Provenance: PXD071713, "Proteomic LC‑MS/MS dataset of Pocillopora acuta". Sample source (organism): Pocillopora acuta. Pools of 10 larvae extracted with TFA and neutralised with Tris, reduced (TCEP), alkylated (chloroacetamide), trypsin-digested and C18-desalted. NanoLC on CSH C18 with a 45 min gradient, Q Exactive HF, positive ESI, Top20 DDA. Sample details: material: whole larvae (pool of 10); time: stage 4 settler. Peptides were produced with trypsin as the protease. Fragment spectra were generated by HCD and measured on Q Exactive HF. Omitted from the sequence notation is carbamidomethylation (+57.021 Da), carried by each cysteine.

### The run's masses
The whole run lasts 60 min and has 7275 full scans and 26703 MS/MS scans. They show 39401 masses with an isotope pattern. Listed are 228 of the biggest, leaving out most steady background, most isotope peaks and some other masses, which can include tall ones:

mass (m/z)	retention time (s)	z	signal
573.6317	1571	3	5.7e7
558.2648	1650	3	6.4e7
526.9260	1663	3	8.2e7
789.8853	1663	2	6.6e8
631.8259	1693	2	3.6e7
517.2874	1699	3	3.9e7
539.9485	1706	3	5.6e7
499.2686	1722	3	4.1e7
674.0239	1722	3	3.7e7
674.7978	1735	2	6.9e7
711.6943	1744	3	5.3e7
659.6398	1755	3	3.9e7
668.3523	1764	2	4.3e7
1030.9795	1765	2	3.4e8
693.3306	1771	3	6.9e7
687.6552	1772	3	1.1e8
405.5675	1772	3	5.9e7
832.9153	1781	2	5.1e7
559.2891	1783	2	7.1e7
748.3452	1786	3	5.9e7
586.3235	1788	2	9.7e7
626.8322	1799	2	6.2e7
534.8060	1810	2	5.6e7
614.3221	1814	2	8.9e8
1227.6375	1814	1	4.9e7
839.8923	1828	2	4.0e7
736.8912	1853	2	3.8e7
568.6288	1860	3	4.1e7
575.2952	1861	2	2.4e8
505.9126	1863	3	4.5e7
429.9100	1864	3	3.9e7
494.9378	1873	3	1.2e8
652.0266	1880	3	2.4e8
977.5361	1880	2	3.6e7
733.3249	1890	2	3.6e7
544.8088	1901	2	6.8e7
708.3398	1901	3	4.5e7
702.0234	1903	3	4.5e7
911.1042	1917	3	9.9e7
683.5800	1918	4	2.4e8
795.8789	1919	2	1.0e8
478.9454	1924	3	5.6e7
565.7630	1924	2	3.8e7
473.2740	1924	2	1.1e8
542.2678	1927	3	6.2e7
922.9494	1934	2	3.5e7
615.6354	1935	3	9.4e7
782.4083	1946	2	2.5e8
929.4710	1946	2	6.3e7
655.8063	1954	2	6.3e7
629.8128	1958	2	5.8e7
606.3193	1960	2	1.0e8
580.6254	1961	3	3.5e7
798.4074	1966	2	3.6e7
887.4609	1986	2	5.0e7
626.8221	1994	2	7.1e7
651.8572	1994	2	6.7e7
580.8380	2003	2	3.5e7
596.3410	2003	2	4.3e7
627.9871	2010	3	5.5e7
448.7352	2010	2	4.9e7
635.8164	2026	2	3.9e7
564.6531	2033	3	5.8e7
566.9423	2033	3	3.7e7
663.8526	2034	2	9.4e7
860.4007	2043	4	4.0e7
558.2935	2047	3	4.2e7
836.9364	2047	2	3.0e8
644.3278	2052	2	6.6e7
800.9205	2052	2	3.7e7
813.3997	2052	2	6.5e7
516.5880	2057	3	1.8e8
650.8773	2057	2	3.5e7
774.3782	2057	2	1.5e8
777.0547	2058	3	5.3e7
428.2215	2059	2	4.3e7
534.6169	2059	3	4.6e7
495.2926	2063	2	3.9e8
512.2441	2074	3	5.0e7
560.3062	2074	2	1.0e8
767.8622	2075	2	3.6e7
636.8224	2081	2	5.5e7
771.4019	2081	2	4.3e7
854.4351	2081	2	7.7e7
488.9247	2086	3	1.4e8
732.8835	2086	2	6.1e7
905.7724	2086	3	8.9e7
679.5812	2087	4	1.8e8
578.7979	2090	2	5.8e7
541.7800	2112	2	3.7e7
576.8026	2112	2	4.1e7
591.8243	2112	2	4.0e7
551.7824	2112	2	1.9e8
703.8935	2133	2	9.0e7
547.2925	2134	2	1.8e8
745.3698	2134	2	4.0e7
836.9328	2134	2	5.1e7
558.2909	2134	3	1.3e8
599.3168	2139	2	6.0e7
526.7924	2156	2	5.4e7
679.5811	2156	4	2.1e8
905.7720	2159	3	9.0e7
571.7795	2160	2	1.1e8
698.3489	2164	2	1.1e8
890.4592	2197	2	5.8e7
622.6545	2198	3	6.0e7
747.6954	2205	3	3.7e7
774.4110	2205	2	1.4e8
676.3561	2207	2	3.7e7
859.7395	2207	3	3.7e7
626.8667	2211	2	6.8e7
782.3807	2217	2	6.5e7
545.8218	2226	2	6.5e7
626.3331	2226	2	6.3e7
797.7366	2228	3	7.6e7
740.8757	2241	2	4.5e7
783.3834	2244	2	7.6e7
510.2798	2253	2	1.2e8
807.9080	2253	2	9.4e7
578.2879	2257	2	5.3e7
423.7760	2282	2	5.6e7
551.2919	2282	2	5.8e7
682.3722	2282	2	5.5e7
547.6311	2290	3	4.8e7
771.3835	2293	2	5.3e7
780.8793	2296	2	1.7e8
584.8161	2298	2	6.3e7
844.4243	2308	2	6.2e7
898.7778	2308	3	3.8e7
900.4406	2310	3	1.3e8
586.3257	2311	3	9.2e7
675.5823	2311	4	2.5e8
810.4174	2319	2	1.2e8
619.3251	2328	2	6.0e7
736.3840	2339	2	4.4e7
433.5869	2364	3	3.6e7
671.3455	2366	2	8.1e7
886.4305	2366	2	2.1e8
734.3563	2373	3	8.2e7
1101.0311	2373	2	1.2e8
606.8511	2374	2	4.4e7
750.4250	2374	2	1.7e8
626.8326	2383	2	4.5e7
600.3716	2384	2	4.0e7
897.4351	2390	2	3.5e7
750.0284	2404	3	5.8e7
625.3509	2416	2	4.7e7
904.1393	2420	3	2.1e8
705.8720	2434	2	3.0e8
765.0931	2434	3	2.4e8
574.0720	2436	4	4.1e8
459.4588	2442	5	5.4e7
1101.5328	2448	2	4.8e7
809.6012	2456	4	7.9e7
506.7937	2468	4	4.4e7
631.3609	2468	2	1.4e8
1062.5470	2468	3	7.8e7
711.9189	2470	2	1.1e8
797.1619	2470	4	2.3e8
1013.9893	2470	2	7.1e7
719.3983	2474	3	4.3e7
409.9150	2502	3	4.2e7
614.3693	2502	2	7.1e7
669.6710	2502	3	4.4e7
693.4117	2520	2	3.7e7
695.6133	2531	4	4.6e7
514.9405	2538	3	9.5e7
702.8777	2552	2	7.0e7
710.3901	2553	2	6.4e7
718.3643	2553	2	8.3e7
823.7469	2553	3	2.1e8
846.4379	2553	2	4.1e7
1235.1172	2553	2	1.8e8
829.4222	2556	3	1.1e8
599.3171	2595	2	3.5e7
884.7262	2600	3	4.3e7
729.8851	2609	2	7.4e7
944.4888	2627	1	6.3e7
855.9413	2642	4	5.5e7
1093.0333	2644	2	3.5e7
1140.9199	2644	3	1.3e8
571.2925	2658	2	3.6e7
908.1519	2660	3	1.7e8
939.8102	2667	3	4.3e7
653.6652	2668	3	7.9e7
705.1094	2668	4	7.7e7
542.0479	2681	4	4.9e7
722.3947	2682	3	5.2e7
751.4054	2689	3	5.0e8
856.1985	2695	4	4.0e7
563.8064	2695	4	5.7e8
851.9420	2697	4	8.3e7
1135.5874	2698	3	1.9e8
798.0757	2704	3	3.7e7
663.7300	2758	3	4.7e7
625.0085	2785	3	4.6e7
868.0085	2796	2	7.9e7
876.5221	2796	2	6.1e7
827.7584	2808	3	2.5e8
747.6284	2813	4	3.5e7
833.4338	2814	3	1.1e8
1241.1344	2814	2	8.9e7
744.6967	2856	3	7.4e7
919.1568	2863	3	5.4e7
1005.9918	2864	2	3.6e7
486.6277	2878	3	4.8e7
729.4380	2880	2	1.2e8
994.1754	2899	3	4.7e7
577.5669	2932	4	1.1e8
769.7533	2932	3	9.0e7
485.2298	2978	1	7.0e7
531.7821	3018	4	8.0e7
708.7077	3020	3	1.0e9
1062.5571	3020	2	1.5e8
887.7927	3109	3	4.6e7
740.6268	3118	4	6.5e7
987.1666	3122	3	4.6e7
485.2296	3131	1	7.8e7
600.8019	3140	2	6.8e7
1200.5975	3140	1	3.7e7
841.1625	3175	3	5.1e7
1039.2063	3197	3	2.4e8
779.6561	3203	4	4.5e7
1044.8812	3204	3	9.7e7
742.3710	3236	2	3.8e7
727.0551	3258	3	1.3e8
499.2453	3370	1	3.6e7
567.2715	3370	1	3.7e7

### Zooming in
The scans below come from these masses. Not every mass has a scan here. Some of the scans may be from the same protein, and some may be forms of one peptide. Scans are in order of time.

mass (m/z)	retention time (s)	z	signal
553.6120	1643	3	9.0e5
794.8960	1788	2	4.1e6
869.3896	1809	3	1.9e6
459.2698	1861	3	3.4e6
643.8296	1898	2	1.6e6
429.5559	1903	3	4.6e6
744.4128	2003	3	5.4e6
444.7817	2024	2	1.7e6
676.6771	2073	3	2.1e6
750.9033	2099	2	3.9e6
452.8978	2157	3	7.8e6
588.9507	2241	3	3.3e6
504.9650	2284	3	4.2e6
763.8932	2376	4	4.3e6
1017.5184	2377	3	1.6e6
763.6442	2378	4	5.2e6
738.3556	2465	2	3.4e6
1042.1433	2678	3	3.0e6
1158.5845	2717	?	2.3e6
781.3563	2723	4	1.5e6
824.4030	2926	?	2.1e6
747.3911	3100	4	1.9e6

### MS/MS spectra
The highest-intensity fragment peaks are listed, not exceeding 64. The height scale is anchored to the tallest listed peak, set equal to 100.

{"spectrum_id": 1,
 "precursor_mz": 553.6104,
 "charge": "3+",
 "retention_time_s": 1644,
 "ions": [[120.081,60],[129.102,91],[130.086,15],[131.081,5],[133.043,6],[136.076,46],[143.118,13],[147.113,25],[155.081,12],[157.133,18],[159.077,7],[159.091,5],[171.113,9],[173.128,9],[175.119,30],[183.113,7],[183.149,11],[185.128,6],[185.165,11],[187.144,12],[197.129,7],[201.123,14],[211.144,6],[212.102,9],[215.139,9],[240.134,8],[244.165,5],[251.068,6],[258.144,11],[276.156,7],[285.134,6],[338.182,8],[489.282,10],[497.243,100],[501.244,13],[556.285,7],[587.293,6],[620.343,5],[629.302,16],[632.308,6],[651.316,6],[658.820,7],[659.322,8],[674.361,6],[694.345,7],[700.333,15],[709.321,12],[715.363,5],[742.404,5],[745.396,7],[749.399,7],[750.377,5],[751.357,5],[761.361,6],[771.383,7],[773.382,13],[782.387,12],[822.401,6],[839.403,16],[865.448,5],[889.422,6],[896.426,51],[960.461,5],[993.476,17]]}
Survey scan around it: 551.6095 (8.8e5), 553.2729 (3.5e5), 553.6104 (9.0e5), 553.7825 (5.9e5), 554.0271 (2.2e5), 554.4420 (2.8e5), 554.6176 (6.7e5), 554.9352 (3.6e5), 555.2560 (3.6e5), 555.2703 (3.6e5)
Peak annotations: 147.113 y1 +K, 276.156 y2 +E, 694.345 y5 +FRD, 822.401 y6 +Q, 587.293 y9 2+ +FGF, 709.321 y11 2+ +ED, 773.382 y12 2+ +K, 129.102 y1-H2O, 130.086 y1-NH3, 258.144 y2-H2O, 120.081 imm. F
Match: IKEDFGFQFRDEK
Confidence: secure
Other possibilities: none close
From: NAD-dependent epimerase/dehydratase domain-containing protein (pdam_00013474, A0A3M6TET0, Pocillopora damicornis)

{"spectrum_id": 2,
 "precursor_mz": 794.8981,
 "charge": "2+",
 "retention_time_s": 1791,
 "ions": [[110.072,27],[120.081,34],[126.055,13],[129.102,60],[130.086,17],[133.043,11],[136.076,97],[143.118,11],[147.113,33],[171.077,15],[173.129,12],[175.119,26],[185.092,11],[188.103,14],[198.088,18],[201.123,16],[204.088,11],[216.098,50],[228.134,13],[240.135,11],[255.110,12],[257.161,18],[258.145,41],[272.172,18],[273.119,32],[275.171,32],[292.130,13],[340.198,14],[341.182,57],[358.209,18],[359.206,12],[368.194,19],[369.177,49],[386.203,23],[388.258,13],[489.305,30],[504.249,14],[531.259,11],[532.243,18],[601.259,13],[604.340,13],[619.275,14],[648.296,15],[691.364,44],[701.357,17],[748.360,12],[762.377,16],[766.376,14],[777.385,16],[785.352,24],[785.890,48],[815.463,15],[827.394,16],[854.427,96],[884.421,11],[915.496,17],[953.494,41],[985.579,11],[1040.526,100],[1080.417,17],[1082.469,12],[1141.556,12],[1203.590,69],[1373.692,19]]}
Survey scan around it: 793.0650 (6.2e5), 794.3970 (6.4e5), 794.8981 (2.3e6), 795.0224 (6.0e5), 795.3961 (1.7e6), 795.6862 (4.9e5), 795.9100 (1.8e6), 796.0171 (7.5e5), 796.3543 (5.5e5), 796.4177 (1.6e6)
Peak annotations: 147.113 y1 +K, 275.171 y2 +Q, 388.258 y3 +I, 489.305 y4 +T, 691.364 y6 +SD, 854.427 y7 +Y, 953.494 y8 +V, 1040.526 y9 +S, 1203.590 y10 +Y, 1373.692 y12 +GL, 216.098 b2 +QS, 273.119 b3 +G, 386.203 b4 +L, 129.102 y1-H2O, 130.086 y1-NH3, 257.161 y2-H2O, 258.145 y2-NH3, 198.088 b2-H2O, 255.110 b3-H2O, 368.194 b4-H2O, 369.177 b4-NH3, 531.259 b5-H2O, 532.243 b5-NH3, 619.275 b6-NH3, 1082.469 b10-H2O, 188.103 a2, 358.209 a4, 785.890 precursor-H2O 2+, 136.076 imm. Y
Match: QSGLYSVYSDTIQK
Confidence: secure
Other possibilities: none close
From: Dolichyl-diphosphooligosaccharide--protein glycosyltransferase subunit 1 (pdam_00019803, A0A3M6TRI0, Pocillopora damicornis)

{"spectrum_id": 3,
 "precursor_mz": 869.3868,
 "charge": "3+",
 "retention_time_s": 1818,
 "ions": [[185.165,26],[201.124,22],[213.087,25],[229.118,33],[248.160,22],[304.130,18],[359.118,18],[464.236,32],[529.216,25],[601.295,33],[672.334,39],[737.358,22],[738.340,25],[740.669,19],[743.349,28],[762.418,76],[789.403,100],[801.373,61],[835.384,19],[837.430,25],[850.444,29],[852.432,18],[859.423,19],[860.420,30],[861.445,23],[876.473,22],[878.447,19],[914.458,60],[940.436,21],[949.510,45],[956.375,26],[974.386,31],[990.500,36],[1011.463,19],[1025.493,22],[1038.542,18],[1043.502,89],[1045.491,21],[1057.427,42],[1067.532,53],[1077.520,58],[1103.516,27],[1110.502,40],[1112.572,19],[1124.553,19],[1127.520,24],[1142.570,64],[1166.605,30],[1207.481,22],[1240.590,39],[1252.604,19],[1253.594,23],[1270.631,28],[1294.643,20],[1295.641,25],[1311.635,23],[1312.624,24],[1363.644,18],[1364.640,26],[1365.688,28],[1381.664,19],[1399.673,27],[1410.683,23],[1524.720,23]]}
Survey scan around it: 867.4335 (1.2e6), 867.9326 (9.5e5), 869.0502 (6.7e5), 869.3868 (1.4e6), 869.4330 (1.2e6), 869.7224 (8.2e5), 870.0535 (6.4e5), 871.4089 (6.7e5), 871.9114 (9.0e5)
Peak annotations: 248.160 y2 +TK, 464.236 y4 +SE, 601.295 y5 +H, 672.334 y6 +A, 801.373 y7 +E, 914.458 y8 +I, 1043.502 y9 +E, 1142.570 y10 +V, 1270.631 y11 +Q, 1399.673 y12 +E, 1025.493 y9-H2O, 1124.553 y10-H2O, 1253.594 y11-NH3, 1381.664 y12-H2O, 1057.427 b10-H2O
Match: TPDDEDSTLTMEQVEIEAHSETK isolated at M+1
Confidence: secure
Other possibilities: none close
From: Dolichyl-diphosphooligosaccharide--protein glycosyltransferase subunit 1 (pdam_00019803, A0A3M6TRI0, Pocillopora damicornis)

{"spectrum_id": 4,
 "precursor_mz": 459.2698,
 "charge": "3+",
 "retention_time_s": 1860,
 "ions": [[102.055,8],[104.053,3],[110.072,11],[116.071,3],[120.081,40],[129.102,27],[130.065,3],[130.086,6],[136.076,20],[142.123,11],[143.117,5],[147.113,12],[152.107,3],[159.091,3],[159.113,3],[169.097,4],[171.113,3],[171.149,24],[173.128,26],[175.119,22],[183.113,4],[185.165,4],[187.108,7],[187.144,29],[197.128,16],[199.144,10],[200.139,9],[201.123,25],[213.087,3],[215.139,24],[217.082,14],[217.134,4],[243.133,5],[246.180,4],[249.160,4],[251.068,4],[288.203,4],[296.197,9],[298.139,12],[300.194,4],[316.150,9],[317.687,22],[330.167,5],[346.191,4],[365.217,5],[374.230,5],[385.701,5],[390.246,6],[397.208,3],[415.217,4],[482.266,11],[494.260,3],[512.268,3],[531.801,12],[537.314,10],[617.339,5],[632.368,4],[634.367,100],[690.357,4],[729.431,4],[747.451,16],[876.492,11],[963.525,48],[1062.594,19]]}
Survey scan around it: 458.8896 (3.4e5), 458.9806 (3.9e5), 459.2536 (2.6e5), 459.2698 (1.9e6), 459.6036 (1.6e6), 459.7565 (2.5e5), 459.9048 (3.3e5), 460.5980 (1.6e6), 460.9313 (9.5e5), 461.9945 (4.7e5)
Peak annotations: 175.119 y1 +R, 390.246 y3 +SK, 537.314 y4 +F, 634.367 y5 +P, 317.687 y5 2+, 747.451 y6 +I, 374.230 y6 2+, 876.492 y7 +E, 963.525 y8 +S, 482.266 y8 2+, 1062.594 y9 +V, 531.801 y9 2+, 215.139 b2 +IT, 617.339 y5-NH3, 197.128 b2-H2O, 296.197 b3-H2O, 187.144 a2, 159.113 VS-CO internal, 169.097 VS-H2O internal, 171.149 VV-CO internal, 173.128 TV-CO internal, 183.113 TV-H2O internal, 187.108 VS internal, 199.144 VV internal, 201.123 TV internal, 217.082 SE internal, 243.133 EI internal, 298.139 VSE-H2O internal, 300.194 TVV internal, 316.150 VSE internal, 330.167 SEI internal, 415.217 VVSE internal, 102.055 imm. E, 120.081 imm. F
Match: ITVVSEIPFSKR
Confidence: secure
Other possibilities: none close
From: Large ribosomal subunit protein eL22 (pdam_00024707, A0A3M6UBZ1, Pocillopora damicornis)

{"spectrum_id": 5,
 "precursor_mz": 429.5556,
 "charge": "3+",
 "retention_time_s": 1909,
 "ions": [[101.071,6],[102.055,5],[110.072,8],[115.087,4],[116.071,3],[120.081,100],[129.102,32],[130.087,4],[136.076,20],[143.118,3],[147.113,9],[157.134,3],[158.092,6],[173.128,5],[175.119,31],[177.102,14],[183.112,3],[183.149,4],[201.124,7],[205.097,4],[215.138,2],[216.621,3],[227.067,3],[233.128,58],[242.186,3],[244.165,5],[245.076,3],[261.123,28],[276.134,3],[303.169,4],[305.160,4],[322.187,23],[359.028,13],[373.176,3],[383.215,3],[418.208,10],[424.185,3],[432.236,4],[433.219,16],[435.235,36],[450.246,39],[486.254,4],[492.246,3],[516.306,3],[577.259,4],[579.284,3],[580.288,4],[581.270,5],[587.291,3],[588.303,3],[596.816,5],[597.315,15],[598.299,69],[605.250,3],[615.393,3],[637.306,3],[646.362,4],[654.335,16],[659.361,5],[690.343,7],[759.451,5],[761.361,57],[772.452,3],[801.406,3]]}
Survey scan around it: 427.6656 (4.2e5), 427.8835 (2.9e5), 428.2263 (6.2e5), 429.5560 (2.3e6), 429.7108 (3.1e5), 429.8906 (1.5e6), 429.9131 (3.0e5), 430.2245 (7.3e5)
Compared with scan 1, this peptide measures about 372.16 Da lighter. Shifted by that mass, divided by the ion's charge: scan 1's y5 to 322.187 (y2 here), y6 to 450.246 (y3 here), y12 2+ to 587.291 (y9 2+ here).
Peak annotations: 175.119 y1 +R, 322.187 y2 +F, 450.246 y3 +Q, 597.315 y4 +F, 654.335 y5 +G, 801.406 y6 +F, 587.291 y9 2+ +KED, 242.186 b2 +IK, 486.254 b4 +ED, 690.343 b6 +FG, 158.092 y1-NH3, 305.160 y2-NH3, 432.236 y3-H2O, 433.219 y3-NH3, 580.288 y4-NH3, 637.306 y5-NH3, 101.071 imm. Q, 102.055 imm. E, 120.081 imm. F
Match: IKEDFGFQFR
Confidence: secure
Other possibilities: none close
From: NAD-dependent epimerase/dehydratase domain-containing protein (pdam_00013474, A0A3M6TET0, Pocillopora damicornis)

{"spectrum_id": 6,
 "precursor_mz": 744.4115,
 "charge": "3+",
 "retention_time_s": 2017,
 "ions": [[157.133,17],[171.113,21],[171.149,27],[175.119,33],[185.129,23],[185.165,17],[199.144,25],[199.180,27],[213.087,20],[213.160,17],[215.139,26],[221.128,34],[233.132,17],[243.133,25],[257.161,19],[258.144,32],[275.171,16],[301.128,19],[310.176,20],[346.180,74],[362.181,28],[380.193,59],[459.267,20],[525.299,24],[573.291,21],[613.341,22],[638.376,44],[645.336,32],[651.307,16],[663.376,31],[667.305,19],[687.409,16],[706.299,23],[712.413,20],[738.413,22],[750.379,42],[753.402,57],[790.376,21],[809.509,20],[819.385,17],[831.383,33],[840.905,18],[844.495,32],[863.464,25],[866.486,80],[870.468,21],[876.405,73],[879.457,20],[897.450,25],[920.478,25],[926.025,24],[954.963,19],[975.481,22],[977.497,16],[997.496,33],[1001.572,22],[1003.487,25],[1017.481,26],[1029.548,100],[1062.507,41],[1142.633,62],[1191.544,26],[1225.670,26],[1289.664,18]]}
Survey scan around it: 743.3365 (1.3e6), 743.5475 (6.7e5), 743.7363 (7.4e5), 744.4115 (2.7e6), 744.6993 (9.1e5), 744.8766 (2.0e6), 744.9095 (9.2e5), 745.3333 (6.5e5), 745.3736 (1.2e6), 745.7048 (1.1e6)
Peak annotations: 275.171 y2 +QK, 844.495 y15 2+, 926.025 y16 2+ +Y, 243.133 b2 +EL, 380.193 b3 +H, 879.457 b15 2+, 257.161 y2-H2O, 258.144 y2-NH3, 362.181 b3-H2O, 1017.481 b8-H2O, 870.468 b15-H2O 2+, 920.478 b16-NH3 2+, 215.139 a2, 738.413 precursor-NH3 3+
Match: ELHYTYLDTIGRPVVVVQK isolated at M+1
Confidence: uncertain
Other possibilities: none close
From: Dolichyl-diphosphooligosaccharide--protein glycosyltransferase subunit 1 (pdam_00019803, A0A3M6TRI0, Pocillopora damicornis), if the peptide is right

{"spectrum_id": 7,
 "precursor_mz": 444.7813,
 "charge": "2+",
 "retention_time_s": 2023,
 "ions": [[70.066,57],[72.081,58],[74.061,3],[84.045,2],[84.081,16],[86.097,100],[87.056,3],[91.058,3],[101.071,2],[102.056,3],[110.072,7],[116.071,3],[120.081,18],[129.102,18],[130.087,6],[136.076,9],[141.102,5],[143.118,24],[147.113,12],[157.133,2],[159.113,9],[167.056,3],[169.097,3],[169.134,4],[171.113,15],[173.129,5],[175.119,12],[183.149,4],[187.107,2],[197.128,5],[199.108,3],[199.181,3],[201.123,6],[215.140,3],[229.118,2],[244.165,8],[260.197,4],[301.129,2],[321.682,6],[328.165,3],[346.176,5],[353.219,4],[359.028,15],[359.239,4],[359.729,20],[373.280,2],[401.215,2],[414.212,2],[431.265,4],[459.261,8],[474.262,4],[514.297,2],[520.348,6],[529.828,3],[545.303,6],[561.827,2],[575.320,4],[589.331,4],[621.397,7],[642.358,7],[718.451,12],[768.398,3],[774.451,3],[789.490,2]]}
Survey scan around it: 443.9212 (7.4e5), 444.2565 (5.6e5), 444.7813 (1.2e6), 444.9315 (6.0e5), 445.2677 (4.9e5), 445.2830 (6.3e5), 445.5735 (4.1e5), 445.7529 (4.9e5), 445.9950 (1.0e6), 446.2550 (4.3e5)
Peak annotations: 147.113 y1 +K, 260.197 y2 +L, 373.280 y3 +L, 520.348 y4 +F, 621.397 y5 +T, 718.451 y6 +P, 359.729 y6 2+, 789.490 y7 +A, 171.113 b2 +VA, 129.102 y1-H2O, 130.087 y1-NH3, 143.118 a2, 141.102 AP-CO internal, 169.097 AP internal, 199.108 PT internal, 328.165 PTF-H2O internal, 346.176 PTF internal, 459.261 PTFL internal, 70.066 imm. P, 72.081 imm. V, 74.061 imm. T, 84.081 imm. K-NH3, 86.097 imm. L/I, 120.081 imm. F
Match: VAPTFLLK
Confidence: secure
Other possibilities: none close
From: NAD-dependent epimerase/dehydratase domain-containing protein (pdam_00013474, A0A3M6TET0, Pocillopora damicornis)

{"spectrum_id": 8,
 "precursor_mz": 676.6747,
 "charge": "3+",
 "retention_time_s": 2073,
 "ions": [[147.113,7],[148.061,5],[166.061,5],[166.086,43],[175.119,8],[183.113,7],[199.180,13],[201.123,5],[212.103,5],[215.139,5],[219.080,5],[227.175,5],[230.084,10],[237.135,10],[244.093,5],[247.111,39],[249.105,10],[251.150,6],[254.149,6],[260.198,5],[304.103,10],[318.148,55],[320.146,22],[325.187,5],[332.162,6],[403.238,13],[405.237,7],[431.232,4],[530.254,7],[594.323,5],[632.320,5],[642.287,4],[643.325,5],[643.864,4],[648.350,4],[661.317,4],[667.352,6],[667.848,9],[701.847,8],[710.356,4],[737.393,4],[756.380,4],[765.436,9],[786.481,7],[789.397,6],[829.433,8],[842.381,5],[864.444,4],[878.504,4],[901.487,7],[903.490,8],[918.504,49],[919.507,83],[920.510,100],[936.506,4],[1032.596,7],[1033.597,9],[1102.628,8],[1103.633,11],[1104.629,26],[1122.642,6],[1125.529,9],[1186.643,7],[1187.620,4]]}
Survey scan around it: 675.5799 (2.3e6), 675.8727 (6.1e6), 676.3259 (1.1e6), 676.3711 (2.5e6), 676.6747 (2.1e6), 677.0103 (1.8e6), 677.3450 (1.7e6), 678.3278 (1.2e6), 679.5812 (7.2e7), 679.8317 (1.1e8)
Peak annotations: 175.119 y1 +R, 530.254 y4 +HM(ox)A, 643.325 y5 +L, 829.433 y7 +SV, 1186.643 y10 +PFL, 237.135 b2 +VH, 842.381 b7, 765.436 y7-CH4SO, 1122.642 y10-CH4SO
Match: VHFENNTPFLSVLHM(ox)AR
Confidence: probable
Other possibilities: none close
From: Dolichyl-diphosphooligosaccharide--protein glycosyltransferase subunit 1 (pdam_00019803, A0A3M6TRI0, Pocillopora damicornis)

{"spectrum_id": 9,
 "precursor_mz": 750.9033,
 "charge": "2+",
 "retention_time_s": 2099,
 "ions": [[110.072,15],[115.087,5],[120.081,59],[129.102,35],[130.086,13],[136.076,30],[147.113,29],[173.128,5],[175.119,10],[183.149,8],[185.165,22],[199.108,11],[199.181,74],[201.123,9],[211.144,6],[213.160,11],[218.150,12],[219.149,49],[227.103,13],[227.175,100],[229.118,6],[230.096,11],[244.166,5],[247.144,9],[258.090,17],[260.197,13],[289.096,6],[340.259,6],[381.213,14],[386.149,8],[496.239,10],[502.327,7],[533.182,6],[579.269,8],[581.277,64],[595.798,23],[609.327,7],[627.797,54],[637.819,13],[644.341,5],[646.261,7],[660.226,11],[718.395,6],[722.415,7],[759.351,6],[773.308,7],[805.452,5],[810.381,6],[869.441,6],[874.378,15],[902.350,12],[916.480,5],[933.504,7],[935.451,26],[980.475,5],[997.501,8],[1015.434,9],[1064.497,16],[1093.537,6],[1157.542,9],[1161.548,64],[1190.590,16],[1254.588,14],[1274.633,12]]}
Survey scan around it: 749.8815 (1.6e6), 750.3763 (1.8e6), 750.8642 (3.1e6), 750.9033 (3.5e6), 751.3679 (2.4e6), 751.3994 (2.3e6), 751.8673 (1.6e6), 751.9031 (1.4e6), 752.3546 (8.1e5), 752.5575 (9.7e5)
Peak annotations: 147.113 y1 +K, 260.197 y2 +L, 502.327 y4 +IE, 718.395 y6 +TD, 935.451 y8 +GC, 1064.497 y9 +E, 1161.548 y10 +P, 581.277 y10 2+, 1274.633 y11 +L, 637.819 y11 2+, 227.175 b2 +II, 340.259 b3 +L, 129.102 y1-H2O, 130.086 y1-NH3, 199.181 a2, 183.149 LP-CO internal, 199.108 PE-CO internal, 201.123 DI-CO internal, 211.144 LP internal, 227.103 PE internal, 229.118 DI internal, 660.226 PEGCTD internal
Match: IILPEGCTDIELK
Confidence: secure
Other possibilities: none close
From: Dolichyl-diphosphooligosaccharide--protein glycosyltransferase subunit 1 (pdam_00019803, A0A3M6TRI0, Pocillopora damicornis)
Likely co-fragmented peptide: FVPCQM(ox)LLDYAK/2 at m/z 750.86, with 218.150 y2, 247.144 b2, 381.213 y3, 496.239 y4, 609.327 y5, 869.441 y7, 997.501 y8, 1254.588 y10

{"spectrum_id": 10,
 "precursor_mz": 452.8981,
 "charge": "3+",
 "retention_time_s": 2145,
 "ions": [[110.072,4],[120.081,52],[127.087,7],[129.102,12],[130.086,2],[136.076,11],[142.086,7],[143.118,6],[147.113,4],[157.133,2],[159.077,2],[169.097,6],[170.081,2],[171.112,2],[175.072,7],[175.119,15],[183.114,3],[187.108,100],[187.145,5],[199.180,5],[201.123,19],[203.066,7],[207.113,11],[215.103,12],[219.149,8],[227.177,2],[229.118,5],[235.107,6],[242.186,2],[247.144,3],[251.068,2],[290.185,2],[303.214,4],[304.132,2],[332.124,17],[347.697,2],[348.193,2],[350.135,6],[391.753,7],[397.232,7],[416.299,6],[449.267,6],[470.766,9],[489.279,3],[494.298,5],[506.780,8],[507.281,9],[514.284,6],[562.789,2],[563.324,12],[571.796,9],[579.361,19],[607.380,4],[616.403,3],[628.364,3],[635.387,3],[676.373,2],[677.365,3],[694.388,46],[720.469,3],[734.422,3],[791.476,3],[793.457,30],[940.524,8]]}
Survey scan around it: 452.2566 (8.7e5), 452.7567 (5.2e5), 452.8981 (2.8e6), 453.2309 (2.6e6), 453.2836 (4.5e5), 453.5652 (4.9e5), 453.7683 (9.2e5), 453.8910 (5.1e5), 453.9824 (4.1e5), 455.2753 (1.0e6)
Peak annotations: 175.119 y1 +R, 303.214 y2 +K, 416.299 y3 +L, 579.361 y4 +Y, 290.185 y4 2+, 694.388 y5 +D, 347.697 y5 2+, 793.457 y6 +V, 397.232 y6 2+, 940.524 y7 +F, 470.766 y7 2+, 514.284 y8 2+ +S, 571.796 y9 2+ +D, 215.103 b2 +DV, 676.373 y5-H2O, 677.365 y5-NH3, 562.789 y9-H2O 2+, 187.108 a2, 175.072 DS-CO internal, 203.066 DS internal, 207.113 SF-CO internal, 219.149 FV-CO internal, 235.107 SF internal, 242.186 LK internal, 247.144 FV internal, 332.124 DSF-H2O internal, 350.135 DSF internal, 120.081 imm. F, 136.076 imm. Y
Match: DVDSFVDYLKR
Confidence: favoured
Other possibilities: none close

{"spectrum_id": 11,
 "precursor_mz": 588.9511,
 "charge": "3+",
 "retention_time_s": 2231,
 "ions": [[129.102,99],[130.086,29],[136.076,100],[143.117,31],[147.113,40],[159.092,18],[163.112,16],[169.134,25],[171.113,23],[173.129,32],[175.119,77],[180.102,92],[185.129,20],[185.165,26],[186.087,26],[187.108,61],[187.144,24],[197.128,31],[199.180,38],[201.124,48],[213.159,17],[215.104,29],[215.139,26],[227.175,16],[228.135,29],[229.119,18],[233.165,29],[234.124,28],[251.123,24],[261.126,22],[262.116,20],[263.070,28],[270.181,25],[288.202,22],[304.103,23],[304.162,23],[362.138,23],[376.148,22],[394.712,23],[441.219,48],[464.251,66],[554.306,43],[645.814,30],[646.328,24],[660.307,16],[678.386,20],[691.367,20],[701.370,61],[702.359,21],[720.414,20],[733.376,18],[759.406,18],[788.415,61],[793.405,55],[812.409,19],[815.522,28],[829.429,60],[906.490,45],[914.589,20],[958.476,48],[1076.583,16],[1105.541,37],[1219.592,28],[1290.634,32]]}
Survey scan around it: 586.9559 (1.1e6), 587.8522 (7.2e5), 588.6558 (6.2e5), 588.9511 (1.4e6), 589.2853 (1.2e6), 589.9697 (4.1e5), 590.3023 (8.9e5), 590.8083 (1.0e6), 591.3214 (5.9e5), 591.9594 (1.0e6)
Peak annotations: 175.119 y1 +R, 304.162 y2 +E, 441.219 y3 +H, 554.306 y4 +L, 701.370 y5 +F, 829.429 y6 +Q, 958.476 y7 +E, 1105.541 y8 +F, 1219.592 y9 +N, 1290.634 y10 +A, 645.814 y10 2+, 261.126 b2 +IM(ox), 376.148 b3 +D, 660.307 b6 +VAN, 812.409 y6-NH3, 197.128 b2-CH4SO, 362.138 M(ox)DV internal
Match: IM(ox)DVANFEQFLHER
Confidence: secure
Other possibilities: none close
From: Large ribosomal subunit protein eL22 (pdam_00024707, A0A3M6UBZ1, Pocillopora damicornis)

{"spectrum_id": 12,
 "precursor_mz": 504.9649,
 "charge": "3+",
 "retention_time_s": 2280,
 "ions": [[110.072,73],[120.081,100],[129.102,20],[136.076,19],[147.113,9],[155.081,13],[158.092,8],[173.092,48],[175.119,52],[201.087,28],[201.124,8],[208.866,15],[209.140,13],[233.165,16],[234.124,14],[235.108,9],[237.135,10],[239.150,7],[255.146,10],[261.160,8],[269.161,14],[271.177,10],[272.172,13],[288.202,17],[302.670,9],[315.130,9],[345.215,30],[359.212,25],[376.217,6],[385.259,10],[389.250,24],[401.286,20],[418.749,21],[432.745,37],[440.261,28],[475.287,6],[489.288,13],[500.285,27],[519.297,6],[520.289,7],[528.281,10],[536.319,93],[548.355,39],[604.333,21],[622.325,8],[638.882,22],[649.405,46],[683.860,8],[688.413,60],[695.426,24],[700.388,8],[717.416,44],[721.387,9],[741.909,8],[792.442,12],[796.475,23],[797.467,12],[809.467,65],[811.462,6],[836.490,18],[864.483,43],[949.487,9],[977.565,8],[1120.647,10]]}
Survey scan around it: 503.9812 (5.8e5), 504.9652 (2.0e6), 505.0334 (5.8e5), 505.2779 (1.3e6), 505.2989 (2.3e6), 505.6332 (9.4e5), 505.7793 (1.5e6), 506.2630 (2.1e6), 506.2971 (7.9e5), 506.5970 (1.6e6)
Peak annotations: 175.119 y1 +R, 288.202 y2 +L, 389.250 y3 +T, 536.319 y4 +F, 649.405 y5 +I, 796.475 y6 +F, 1120.647 y10, 638.882 y11 2+ +R, 688.413 y12 2+ +V, 237.135 b2 +HV, 604.333 b6, 302.670 b6 2+, 717.416 b7 +L, 359.212 b7 2+, 864.483 b8 +F, 432.745 b8 2+, 977.565 b9 +I, 489.288 b9 2+, 158.092 y1-NH3, 271.177 y2-NH3, 519.297 y4-NH3, 700.388 b7-NH3, 209.140 a2, 836.490 a8, 155.081 PG internal, 233.165 LF-CO internal, 261.160 LF internal, 110.072 imm. H, 120.081 imm. F
Match: HVRPGGLFIFTLR
Confidence: secure
Other possibilities: none close
From: Methyltransferase type 11 domain-containing protein (pdam_00024052, A0A3M6TCU1, Pocillopora damicornis)

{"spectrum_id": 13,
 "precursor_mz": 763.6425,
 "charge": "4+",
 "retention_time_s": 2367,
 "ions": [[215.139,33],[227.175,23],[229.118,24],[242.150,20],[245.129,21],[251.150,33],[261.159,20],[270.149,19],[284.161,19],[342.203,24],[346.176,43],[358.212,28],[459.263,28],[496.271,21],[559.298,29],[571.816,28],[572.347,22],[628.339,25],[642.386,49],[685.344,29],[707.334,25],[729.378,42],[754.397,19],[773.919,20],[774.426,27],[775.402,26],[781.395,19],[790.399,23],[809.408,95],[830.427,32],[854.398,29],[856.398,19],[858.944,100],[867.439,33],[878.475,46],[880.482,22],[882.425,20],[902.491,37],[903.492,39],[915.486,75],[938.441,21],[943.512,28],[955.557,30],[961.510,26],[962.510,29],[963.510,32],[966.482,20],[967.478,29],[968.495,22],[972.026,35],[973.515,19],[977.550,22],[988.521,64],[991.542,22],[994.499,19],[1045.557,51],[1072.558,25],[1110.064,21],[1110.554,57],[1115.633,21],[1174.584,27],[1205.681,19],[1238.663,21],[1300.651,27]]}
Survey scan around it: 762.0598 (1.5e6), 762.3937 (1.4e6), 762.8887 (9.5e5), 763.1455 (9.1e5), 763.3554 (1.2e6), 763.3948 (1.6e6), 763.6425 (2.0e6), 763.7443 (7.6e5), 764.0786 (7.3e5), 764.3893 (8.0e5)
Peak annotations: 642.386 y6, 955.557 y9 +AIE, 1205.681 y11 +HL, 773.919 y14 2+ +GHF, 902.491 y17 2+ +SAV, 988.521 y19 2+ +GD, 1110.064 y21 2+ +NE, 1174.584 y22 2+ +E, 968.495 b28 3+, 754.397 y7-NH3, 270.149 b3-H2O, 774.426 y14 2+ 13C
Match: VSTSLTLENEGDSAVGHFHLAIEPALVDK isolated at M+2
Confidence: probable
Other possibilities: none close
From: Dolichyl-diphosphooligosaccharide--protein glycosyltransferase subunit 1 (pdam_00019803, A0A3M6TRI0, Pocillopora damicornis)

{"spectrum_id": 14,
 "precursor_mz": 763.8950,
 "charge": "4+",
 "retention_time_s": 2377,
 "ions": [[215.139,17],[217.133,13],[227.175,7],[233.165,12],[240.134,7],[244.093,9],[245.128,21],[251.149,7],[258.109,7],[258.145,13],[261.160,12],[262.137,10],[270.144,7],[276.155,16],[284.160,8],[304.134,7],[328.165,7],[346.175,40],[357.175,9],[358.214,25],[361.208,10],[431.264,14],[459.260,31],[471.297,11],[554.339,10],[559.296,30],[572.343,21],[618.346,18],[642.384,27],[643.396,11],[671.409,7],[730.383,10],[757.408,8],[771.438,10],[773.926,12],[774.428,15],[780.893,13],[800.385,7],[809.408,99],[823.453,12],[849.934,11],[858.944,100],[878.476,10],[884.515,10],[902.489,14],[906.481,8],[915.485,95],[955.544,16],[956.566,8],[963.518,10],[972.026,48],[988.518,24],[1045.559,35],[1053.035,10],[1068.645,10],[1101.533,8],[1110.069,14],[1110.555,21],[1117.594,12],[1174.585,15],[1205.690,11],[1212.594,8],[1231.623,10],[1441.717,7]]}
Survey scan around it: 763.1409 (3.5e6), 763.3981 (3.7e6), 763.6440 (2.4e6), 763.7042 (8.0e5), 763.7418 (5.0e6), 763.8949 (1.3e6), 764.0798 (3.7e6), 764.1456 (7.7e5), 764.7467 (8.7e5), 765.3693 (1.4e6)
Peak annotations: 262.137 y2 +DK, 361.208 y3 +V, 642.384 y6 +PAL, 771.438 y7 +E, 884.515 y8 +I, 955.544 y9 +A, 1068.645 y10 +L, 1205.690 y11 +H, 773.926 y14 2+ +GHF, 823.453 y15 2+ +V, 902.489 y17 2+ +SA, 988.518 y19 2+ +GD, 1053.035 y20 2+ +E, 1110.069 y21 2+ +N, 1174.585 y22 2+ +E, 1101.533 y21-NH3 2+, 270.144 b3-H2O, 357.175 b4-H2O, 774.428 y14 2+ 13C
Match: VSTSLTLENEGDSAVGHFHLAIEPALVDK isolated at M+3
Confidence: probable
Other possibilities: none close
From: Dolichyl-diphosphooligosaccharide--protein glycosyltransferase subunit 1 (pdam_00019803, A0A3M6TRI0, Pocillopora damicornis)

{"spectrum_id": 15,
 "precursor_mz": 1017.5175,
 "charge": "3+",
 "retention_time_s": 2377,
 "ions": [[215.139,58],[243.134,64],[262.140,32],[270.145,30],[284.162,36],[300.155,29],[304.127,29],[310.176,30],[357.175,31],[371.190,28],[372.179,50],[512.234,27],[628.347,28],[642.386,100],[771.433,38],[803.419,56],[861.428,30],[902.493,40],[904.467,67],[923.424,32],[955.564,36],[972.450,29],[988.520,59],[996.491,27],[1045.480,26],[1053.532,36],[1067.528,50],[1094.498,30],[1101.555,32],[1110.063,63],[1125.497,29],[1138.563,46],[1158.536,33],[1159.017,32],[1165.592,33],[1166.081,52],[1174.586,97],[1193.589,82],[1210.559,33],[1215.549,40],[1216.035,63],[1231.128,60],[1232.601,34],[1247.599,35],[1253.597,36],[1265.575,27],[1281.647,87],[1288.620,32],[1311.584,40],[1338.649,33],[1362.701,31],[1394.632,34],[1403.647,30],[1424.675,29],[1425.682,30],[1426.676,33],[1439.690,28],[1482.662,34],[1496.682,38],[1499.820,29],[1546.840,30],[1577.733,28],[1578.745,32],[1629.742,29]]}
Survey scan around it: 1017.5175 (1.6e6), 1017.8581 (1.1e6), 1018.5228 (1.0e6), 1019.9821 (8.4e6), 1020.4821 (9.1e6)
Peak annotations: 262.140 y2 +DK, 642.386 y6, 771.433 y7 +E, 955.564 y9 +AI, 1546.840 y14, 902.493 y17 2+ +SAV, 988.520 y19 2+ +GD, 1110.063 y21 2+ +NE, 1174.586 y22 2+ +E, 1231.128 y23 2+ +L, 1281.647 y24 2+ +T, 1288.620 b25 2+, 1101.555 y21-NH3 2+, 1165.592 y22-H2O 2+, 1166.081 y22-NH3 2+, 270.145 b3-H2O, 357.175 b4-H2O
Match: VSTSLTLENEGDSAVGHFHLAIEPALVDK isolated at M+1
Confidence: probable
Other possibilities: none close
From: Dolichyl-diphosphooligosaccharide--protein glycosyltransferase subunit 1 (pdam_00019803, A0A3M6TRI0, Pocillopora damicornis)

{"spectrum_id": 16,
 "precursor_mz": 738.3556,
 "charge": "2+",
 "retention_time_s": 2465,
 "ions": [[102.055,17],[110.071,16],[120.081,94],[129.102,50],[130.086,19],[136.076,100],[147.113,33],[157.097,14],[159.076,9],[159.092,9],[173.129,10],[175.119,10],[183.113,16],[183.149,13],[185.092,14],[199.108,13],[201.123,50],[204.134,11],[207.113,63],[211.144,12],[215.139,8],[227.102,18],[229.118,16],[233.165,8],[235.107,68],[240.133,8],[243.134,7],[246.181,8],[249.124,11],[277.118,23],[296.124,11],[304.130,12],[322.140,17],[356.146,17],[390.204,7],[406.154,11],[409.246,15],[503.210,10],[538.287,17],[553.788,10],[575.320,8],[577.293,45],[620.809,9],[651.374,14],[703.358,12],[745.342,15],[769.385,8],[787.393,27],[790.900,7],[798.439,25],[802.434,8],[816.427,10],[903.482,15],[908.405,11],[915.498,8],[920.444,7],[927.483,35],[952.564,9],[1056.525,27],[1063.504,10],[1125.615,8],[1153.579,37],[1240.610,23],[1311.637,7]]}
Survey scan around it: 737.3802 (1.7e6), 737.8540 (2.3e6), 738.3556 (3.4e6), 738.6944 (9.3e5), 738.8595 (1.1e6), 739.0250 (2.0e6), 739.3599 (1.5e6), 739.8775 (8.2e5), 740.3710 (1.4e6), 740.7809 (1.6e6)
Peak annotations: -
Match: unidentified
Some peaks fit a peptide that may have been co-isolated: YASPEEFLEYVK/2 at m/z 737.86, with 147.113 y1, 235.107 b2, 246.181 y2, 322.140 b3, 409.246 y3, 538.287 y4, 651.374 y5, 798.439 y6, 927.483 y7, 1056.525 y8, 1153.579 y9, 1240.610 y10

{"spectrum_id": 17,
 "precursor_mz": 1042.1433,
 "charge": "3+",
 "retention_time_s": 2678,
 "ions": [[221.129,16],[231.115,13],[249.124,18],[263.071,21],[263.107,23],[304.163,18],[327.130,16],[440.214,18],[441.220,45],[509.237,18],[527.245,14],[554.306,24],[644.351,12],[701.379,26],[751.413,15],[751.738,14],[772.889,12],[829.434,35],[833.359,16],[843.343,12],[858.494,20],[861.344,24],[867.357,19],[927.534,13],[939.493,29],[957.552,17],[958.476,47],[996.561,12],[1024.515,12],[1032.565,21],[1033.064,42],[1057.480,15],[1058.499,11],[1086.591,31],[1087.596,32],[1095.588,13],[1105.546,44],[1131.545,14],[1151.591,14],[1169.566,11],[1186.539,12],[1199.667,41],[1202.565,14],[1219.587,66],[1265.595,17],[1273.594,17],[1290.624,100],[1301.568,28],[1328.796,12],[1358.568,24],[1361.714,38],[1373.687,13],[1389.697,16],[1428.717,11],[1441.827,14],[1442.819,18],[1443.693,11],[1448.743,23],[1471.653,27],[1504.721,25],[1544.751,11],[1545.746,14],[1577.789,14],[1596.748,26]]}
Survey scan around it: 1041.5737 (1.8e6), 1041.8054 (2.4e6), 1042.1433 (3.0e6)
Peak annotations: 304.163 y2 +ER, 441.220 y3 +H, 554.306 y4 +L, 701.379 y5 +F, 829.434 y6 +Q, 958.476 y7 +E, 1105.546 y8 +F, 1219.587 y9 +N, 1290.624 y10 +A, 1389.697 y11 +V, 1504.721 y12 +D, 1131.545 y19 2+, 249.124 b2 +FT, 1057.480 b9, 1358.568 b12 +EDG, 1471.653 b13 +I, 867.357 b15 2+ +M(ox)D, 1202.565 y9-NH3, 1273.594 y10-NH3, 231.115 b2-H2O, 843.343 b7-H2O, 221.129 a2, 263.071 M(ox)D internal
Match: FTVDCTHPVEDGIM(ox)DVANFEQFLHER isolated at M+2
Confidence: secure
Other possibilities: none close
From: Large ribosomal subunit protein eL22 (pdam_00024707, A0A3M6UBZ1, Pocillopora damicornis)

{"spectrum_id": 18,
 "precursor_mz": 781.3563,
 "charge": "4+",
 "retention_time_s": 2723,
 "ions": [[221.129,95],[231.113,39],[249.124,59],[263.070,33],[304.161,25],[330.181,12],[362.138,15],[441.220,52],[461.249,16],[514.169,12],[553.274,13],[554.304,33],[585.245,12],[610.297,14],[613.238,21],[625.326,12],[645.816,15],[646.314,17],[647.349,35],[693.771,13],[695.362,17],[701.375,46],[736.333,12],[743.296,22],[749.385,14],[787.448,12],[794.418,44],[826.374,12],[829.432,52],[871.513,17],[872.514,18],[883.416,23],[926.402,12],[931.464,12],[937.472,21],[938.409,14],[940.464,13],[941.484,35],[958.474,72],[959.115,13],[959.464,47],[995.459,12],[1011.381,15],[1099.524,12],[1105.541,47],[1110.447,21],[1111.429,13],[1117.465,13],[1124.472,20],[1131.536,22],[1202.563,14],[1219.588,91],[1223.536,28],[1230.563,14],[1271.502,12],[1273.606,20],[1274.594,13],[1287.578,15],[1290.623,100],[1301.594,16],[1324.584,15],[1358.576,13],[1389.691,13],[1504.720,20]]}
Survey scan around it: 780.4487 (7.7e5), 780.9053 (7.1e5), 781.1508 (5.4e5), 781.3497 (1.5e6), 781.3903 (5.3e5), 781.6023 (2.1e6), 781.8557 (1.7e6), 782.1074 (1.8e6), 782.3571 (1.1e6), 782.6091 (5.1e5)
Compared with scan 11, this peptide measures about 1357.56 Da heavier. Shared peaks include that scan's y4, y5, y6, y7, y8, y9, y10 and y10 2+.
Peak annotations: 304.161 y2 +ER, 441.220 y3 +H, 554.304 y4 +L, 701.375 y5 +F, 829.432 y6 +Q, 958.474 y7 +E, 1105.541 y8 +F, 553.274 y8 2+, 1219.588 y9 +N, 610.297 y9 2+, 1290.623 y10 +A, 645.816 y10 2+, 1389.691 y11 +V, 1504.720 y12 +D, 826.374 y13 2+ +M(ox), 1131.536 y19 2+, 249.124 b2 +FT, 1358.576 b12, 736.333 b13 2+ +I, 940.464 y7-H2O, 1202.563 y9-NH3, 1273.606 y10-NH3, 1099.524 y19-CH4SO 2+, 231.113 b2-H2O, 330.181 b3-H2O, 221.129 a2, 263.070 M(ox)D internal, 362.138 M(ox)DV internal, 514.169 DCTH internal, 646.314 y10 2+ 13C
Match: FTVDCTHPVEDGIM(ox)DVANFEQFLHER
Confidence: secure
Other possibilities: none close
From: Large ribosomal subunit protein eL22 (pdam_00024707, A0A3M6UBZ1, Pocillopora damicornis)

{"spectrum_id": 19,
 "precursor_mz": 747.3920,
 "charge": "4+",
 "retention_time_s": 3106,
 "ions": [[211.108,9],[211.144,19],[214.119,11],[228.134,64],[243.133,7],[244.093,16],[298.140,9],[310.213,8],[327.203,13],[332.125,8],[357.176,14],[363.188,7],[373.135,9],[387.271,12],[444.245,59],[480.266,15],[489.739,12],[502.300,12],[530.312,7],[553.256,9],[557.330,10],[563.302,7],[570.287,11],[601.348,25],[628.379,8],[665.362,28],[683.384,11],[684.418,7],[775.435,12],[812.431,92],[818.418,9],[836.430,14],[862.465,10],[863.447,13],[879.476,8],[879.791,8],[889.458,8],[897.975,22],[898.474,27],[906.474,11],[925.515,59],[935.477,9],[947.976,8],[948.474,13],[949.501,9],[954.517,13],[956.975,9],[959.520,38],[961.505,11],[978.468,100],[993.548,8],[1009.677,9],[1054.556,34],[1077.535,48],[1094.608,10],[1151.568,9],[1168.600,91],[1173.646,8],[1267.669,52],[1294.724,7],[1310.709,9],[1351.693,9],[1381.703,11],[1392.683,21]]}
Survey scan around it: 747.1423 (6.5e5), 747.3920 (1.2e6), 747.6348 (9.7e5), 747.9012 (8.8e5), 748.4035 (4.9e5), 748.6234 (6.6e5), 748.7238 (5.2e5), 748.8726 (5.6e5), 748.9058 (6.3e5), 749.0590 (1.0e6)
Peak annotations: 444.245 y4, 557.330 y5 +L, 775.435 y7 +FA, 862.465 y8 +S, 959.520 y9 +P, 480.266 y9 2+, 1173.646 y11 +TL, 1310.709 y12 +H, 897.975 y17 2+, 954.517 y18 2+ +L, 530.312 b4, 601.348 b5 +A, 863.447 b7 +FD, 978.468 b8 +D, 489.739 b8 2+, 1077.535 b9 +V, 956.975 b17 2+, 889.458 y17-NH3 2+, 947.976 b17-H2O 2+, 948.474 b17-NH3 2+, 244.093 GDA internal, 298.140 PAE internal, 357.176 LGDA internal, 898.474 y17 2+ 13C
Match: RPYLAFDDVLGDALQHTLPSFALPAEK isolated at M+2
Confidence: secure
Other possibilities: none close
From: Protein kinase domain-containing protein (pdam_00014025, A0A3M6TV06, Pocillopora damicornis)

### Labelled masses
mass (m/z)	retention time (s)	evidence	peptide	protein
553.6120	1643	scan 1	IKEDFGFQFRDEK	NAD-dependent epimerase/dehydratase domain-containing protein (A0A3M6TET0)
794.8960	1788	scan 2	QSGLYSVYSDTIQK	Dolichyl-diphosphooligosaccharide--protein glycosyltransferase subunit 1 (A0A3M6TRI0)
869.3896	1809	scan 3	TPDDEDSTLTMEQVEIEAHSETK isolated at M+1	Dolichyl-diphosphooligosaccharide--protein glycosyltransferase subunit 1 (A0A3M6TRI0)
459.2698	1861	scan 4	ITVVSEIPFSKR	Large ribosomal subunit protein eL22 (A0A3M6UBZ1)
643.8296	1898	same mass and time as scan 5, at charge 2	IKEDFGFQFR	NAD-dependent epimerase/dehydratase domain-containing protein (A0A3M6TET0)
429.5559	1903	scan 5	IKEDFGFQFR	NAD-dependent epimerase/dehydratase domain-containing protein (A0A3M6TET0)
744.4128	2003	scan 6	ELHYTYLDTIGRPVVVVQK isolated at M+1 (uncertain)	Dolichyl-diphosphooligosaccharide--protein glycosyltransferase subunit 1 (A0A3M6TRI0), if the peptide is right
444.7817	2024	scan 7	VAPTFLLK	NAD-dependent epimerase/dehydratase domain-containing protein (A0A3M6TET0)
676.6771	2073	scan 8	VHFENNTPFLSVLHM(ox)AR	Dolichyl-diphosphooligosaccharide--protein glycosyltransferase subunit 1 (A0A3M6TRI0)
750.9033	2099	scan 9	IILPEGCTDIELK	Dolichyl-diphosphooligosaccharide--protein glycosyltransferase subunit 1 (A0A3M6TRI0)
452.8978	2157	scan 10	DVDSFVDYLKR (uncertain)	-
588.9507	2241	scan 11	IM(ox)DVANFEQFLHER	Large ribosomal subunit protein eL22 (A0A3M6UBZ1)
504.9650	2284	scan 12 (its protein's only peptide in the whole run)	HVRPGGLFIFTLR	Methyltransferase type 11 domain-containing protein (A0A3M6TCU1) (rests on one peptide)
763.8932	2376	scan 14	VSTSLTLENEGDSAVGHFHLAIEPALVDK isolated at M+3	Dolichyl-diphosphooligosaccharide--protein glycosyltransferase subunit 1 (A0A3M6TRI0)
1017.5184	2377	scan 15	VSTSLTLENEGDSAVGHFHLAIEPALVDK isolated at M+1	Dolichyl-diphosphooligosaccharide--protein glycosyltransferase subunit 1 (A0A3M6TRI0)
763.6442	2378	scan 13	VSTSLTLENEGDSAVGHFHLAIEPALVDK isolated at M+2	Dolichyl-diphosphooligosaccharide--protein glycosyltransferase subunit 1 (A0A3M6TRI0)
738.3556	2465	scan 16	unassigned	-
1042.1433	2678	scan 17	FTVDCTHPVEDGIM(ox)DVANFEQFLHER isolated at M+2	Large ribosomal subunit protein eL22 (A0A3M6UBZ1)
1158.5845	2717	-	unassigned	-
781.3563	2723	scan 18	FTVDCTHPVEDGIM(ox)DVANFEQFLHER	Large ribosomal subunit protein eL22 (A0A3M6UBZ1)
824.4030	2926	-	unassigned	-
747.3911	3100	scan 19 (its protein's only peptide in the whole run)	RPYLAFDDVLGDALQHTLPSFALPAEK isolated at M+2	Protein kinase domain-containing protein (A0A3M6TV06) (rests on one peptide)

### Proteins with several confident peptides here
- Scans 1, 5 and 7: 3 peptides of NAD-dependent epimerase/dehydratase domain-containing protein (pdam_00013474, A0A3M6TET0, Pocillopora damicornis). These scans cover residues 206-213 and 240-252 of its 286 residues.
- Scans 2, 3, 8, 9, 13, 14 and 15: 5 peptides of Dolichyl-diphosphooligosaccharide--protein glycosyltransferase subunit 1 (pdam_00019803, A0A3M6TRI0, Pocillopora damicornis). These scans cover residues 48-76, 86-108, 213-229, 367-379 and 484-497 of its 602 residues. Scan 6 may belong here too.
- Scans 4, 11, 17 and 18: 3 peptides of Large ribosomal subunit protein eL22 (pdam_00024707, A0A3M6UBZ1, Pocillopora damicornis). These scans cover residues 16-41 and 64-75 of its 124 residues.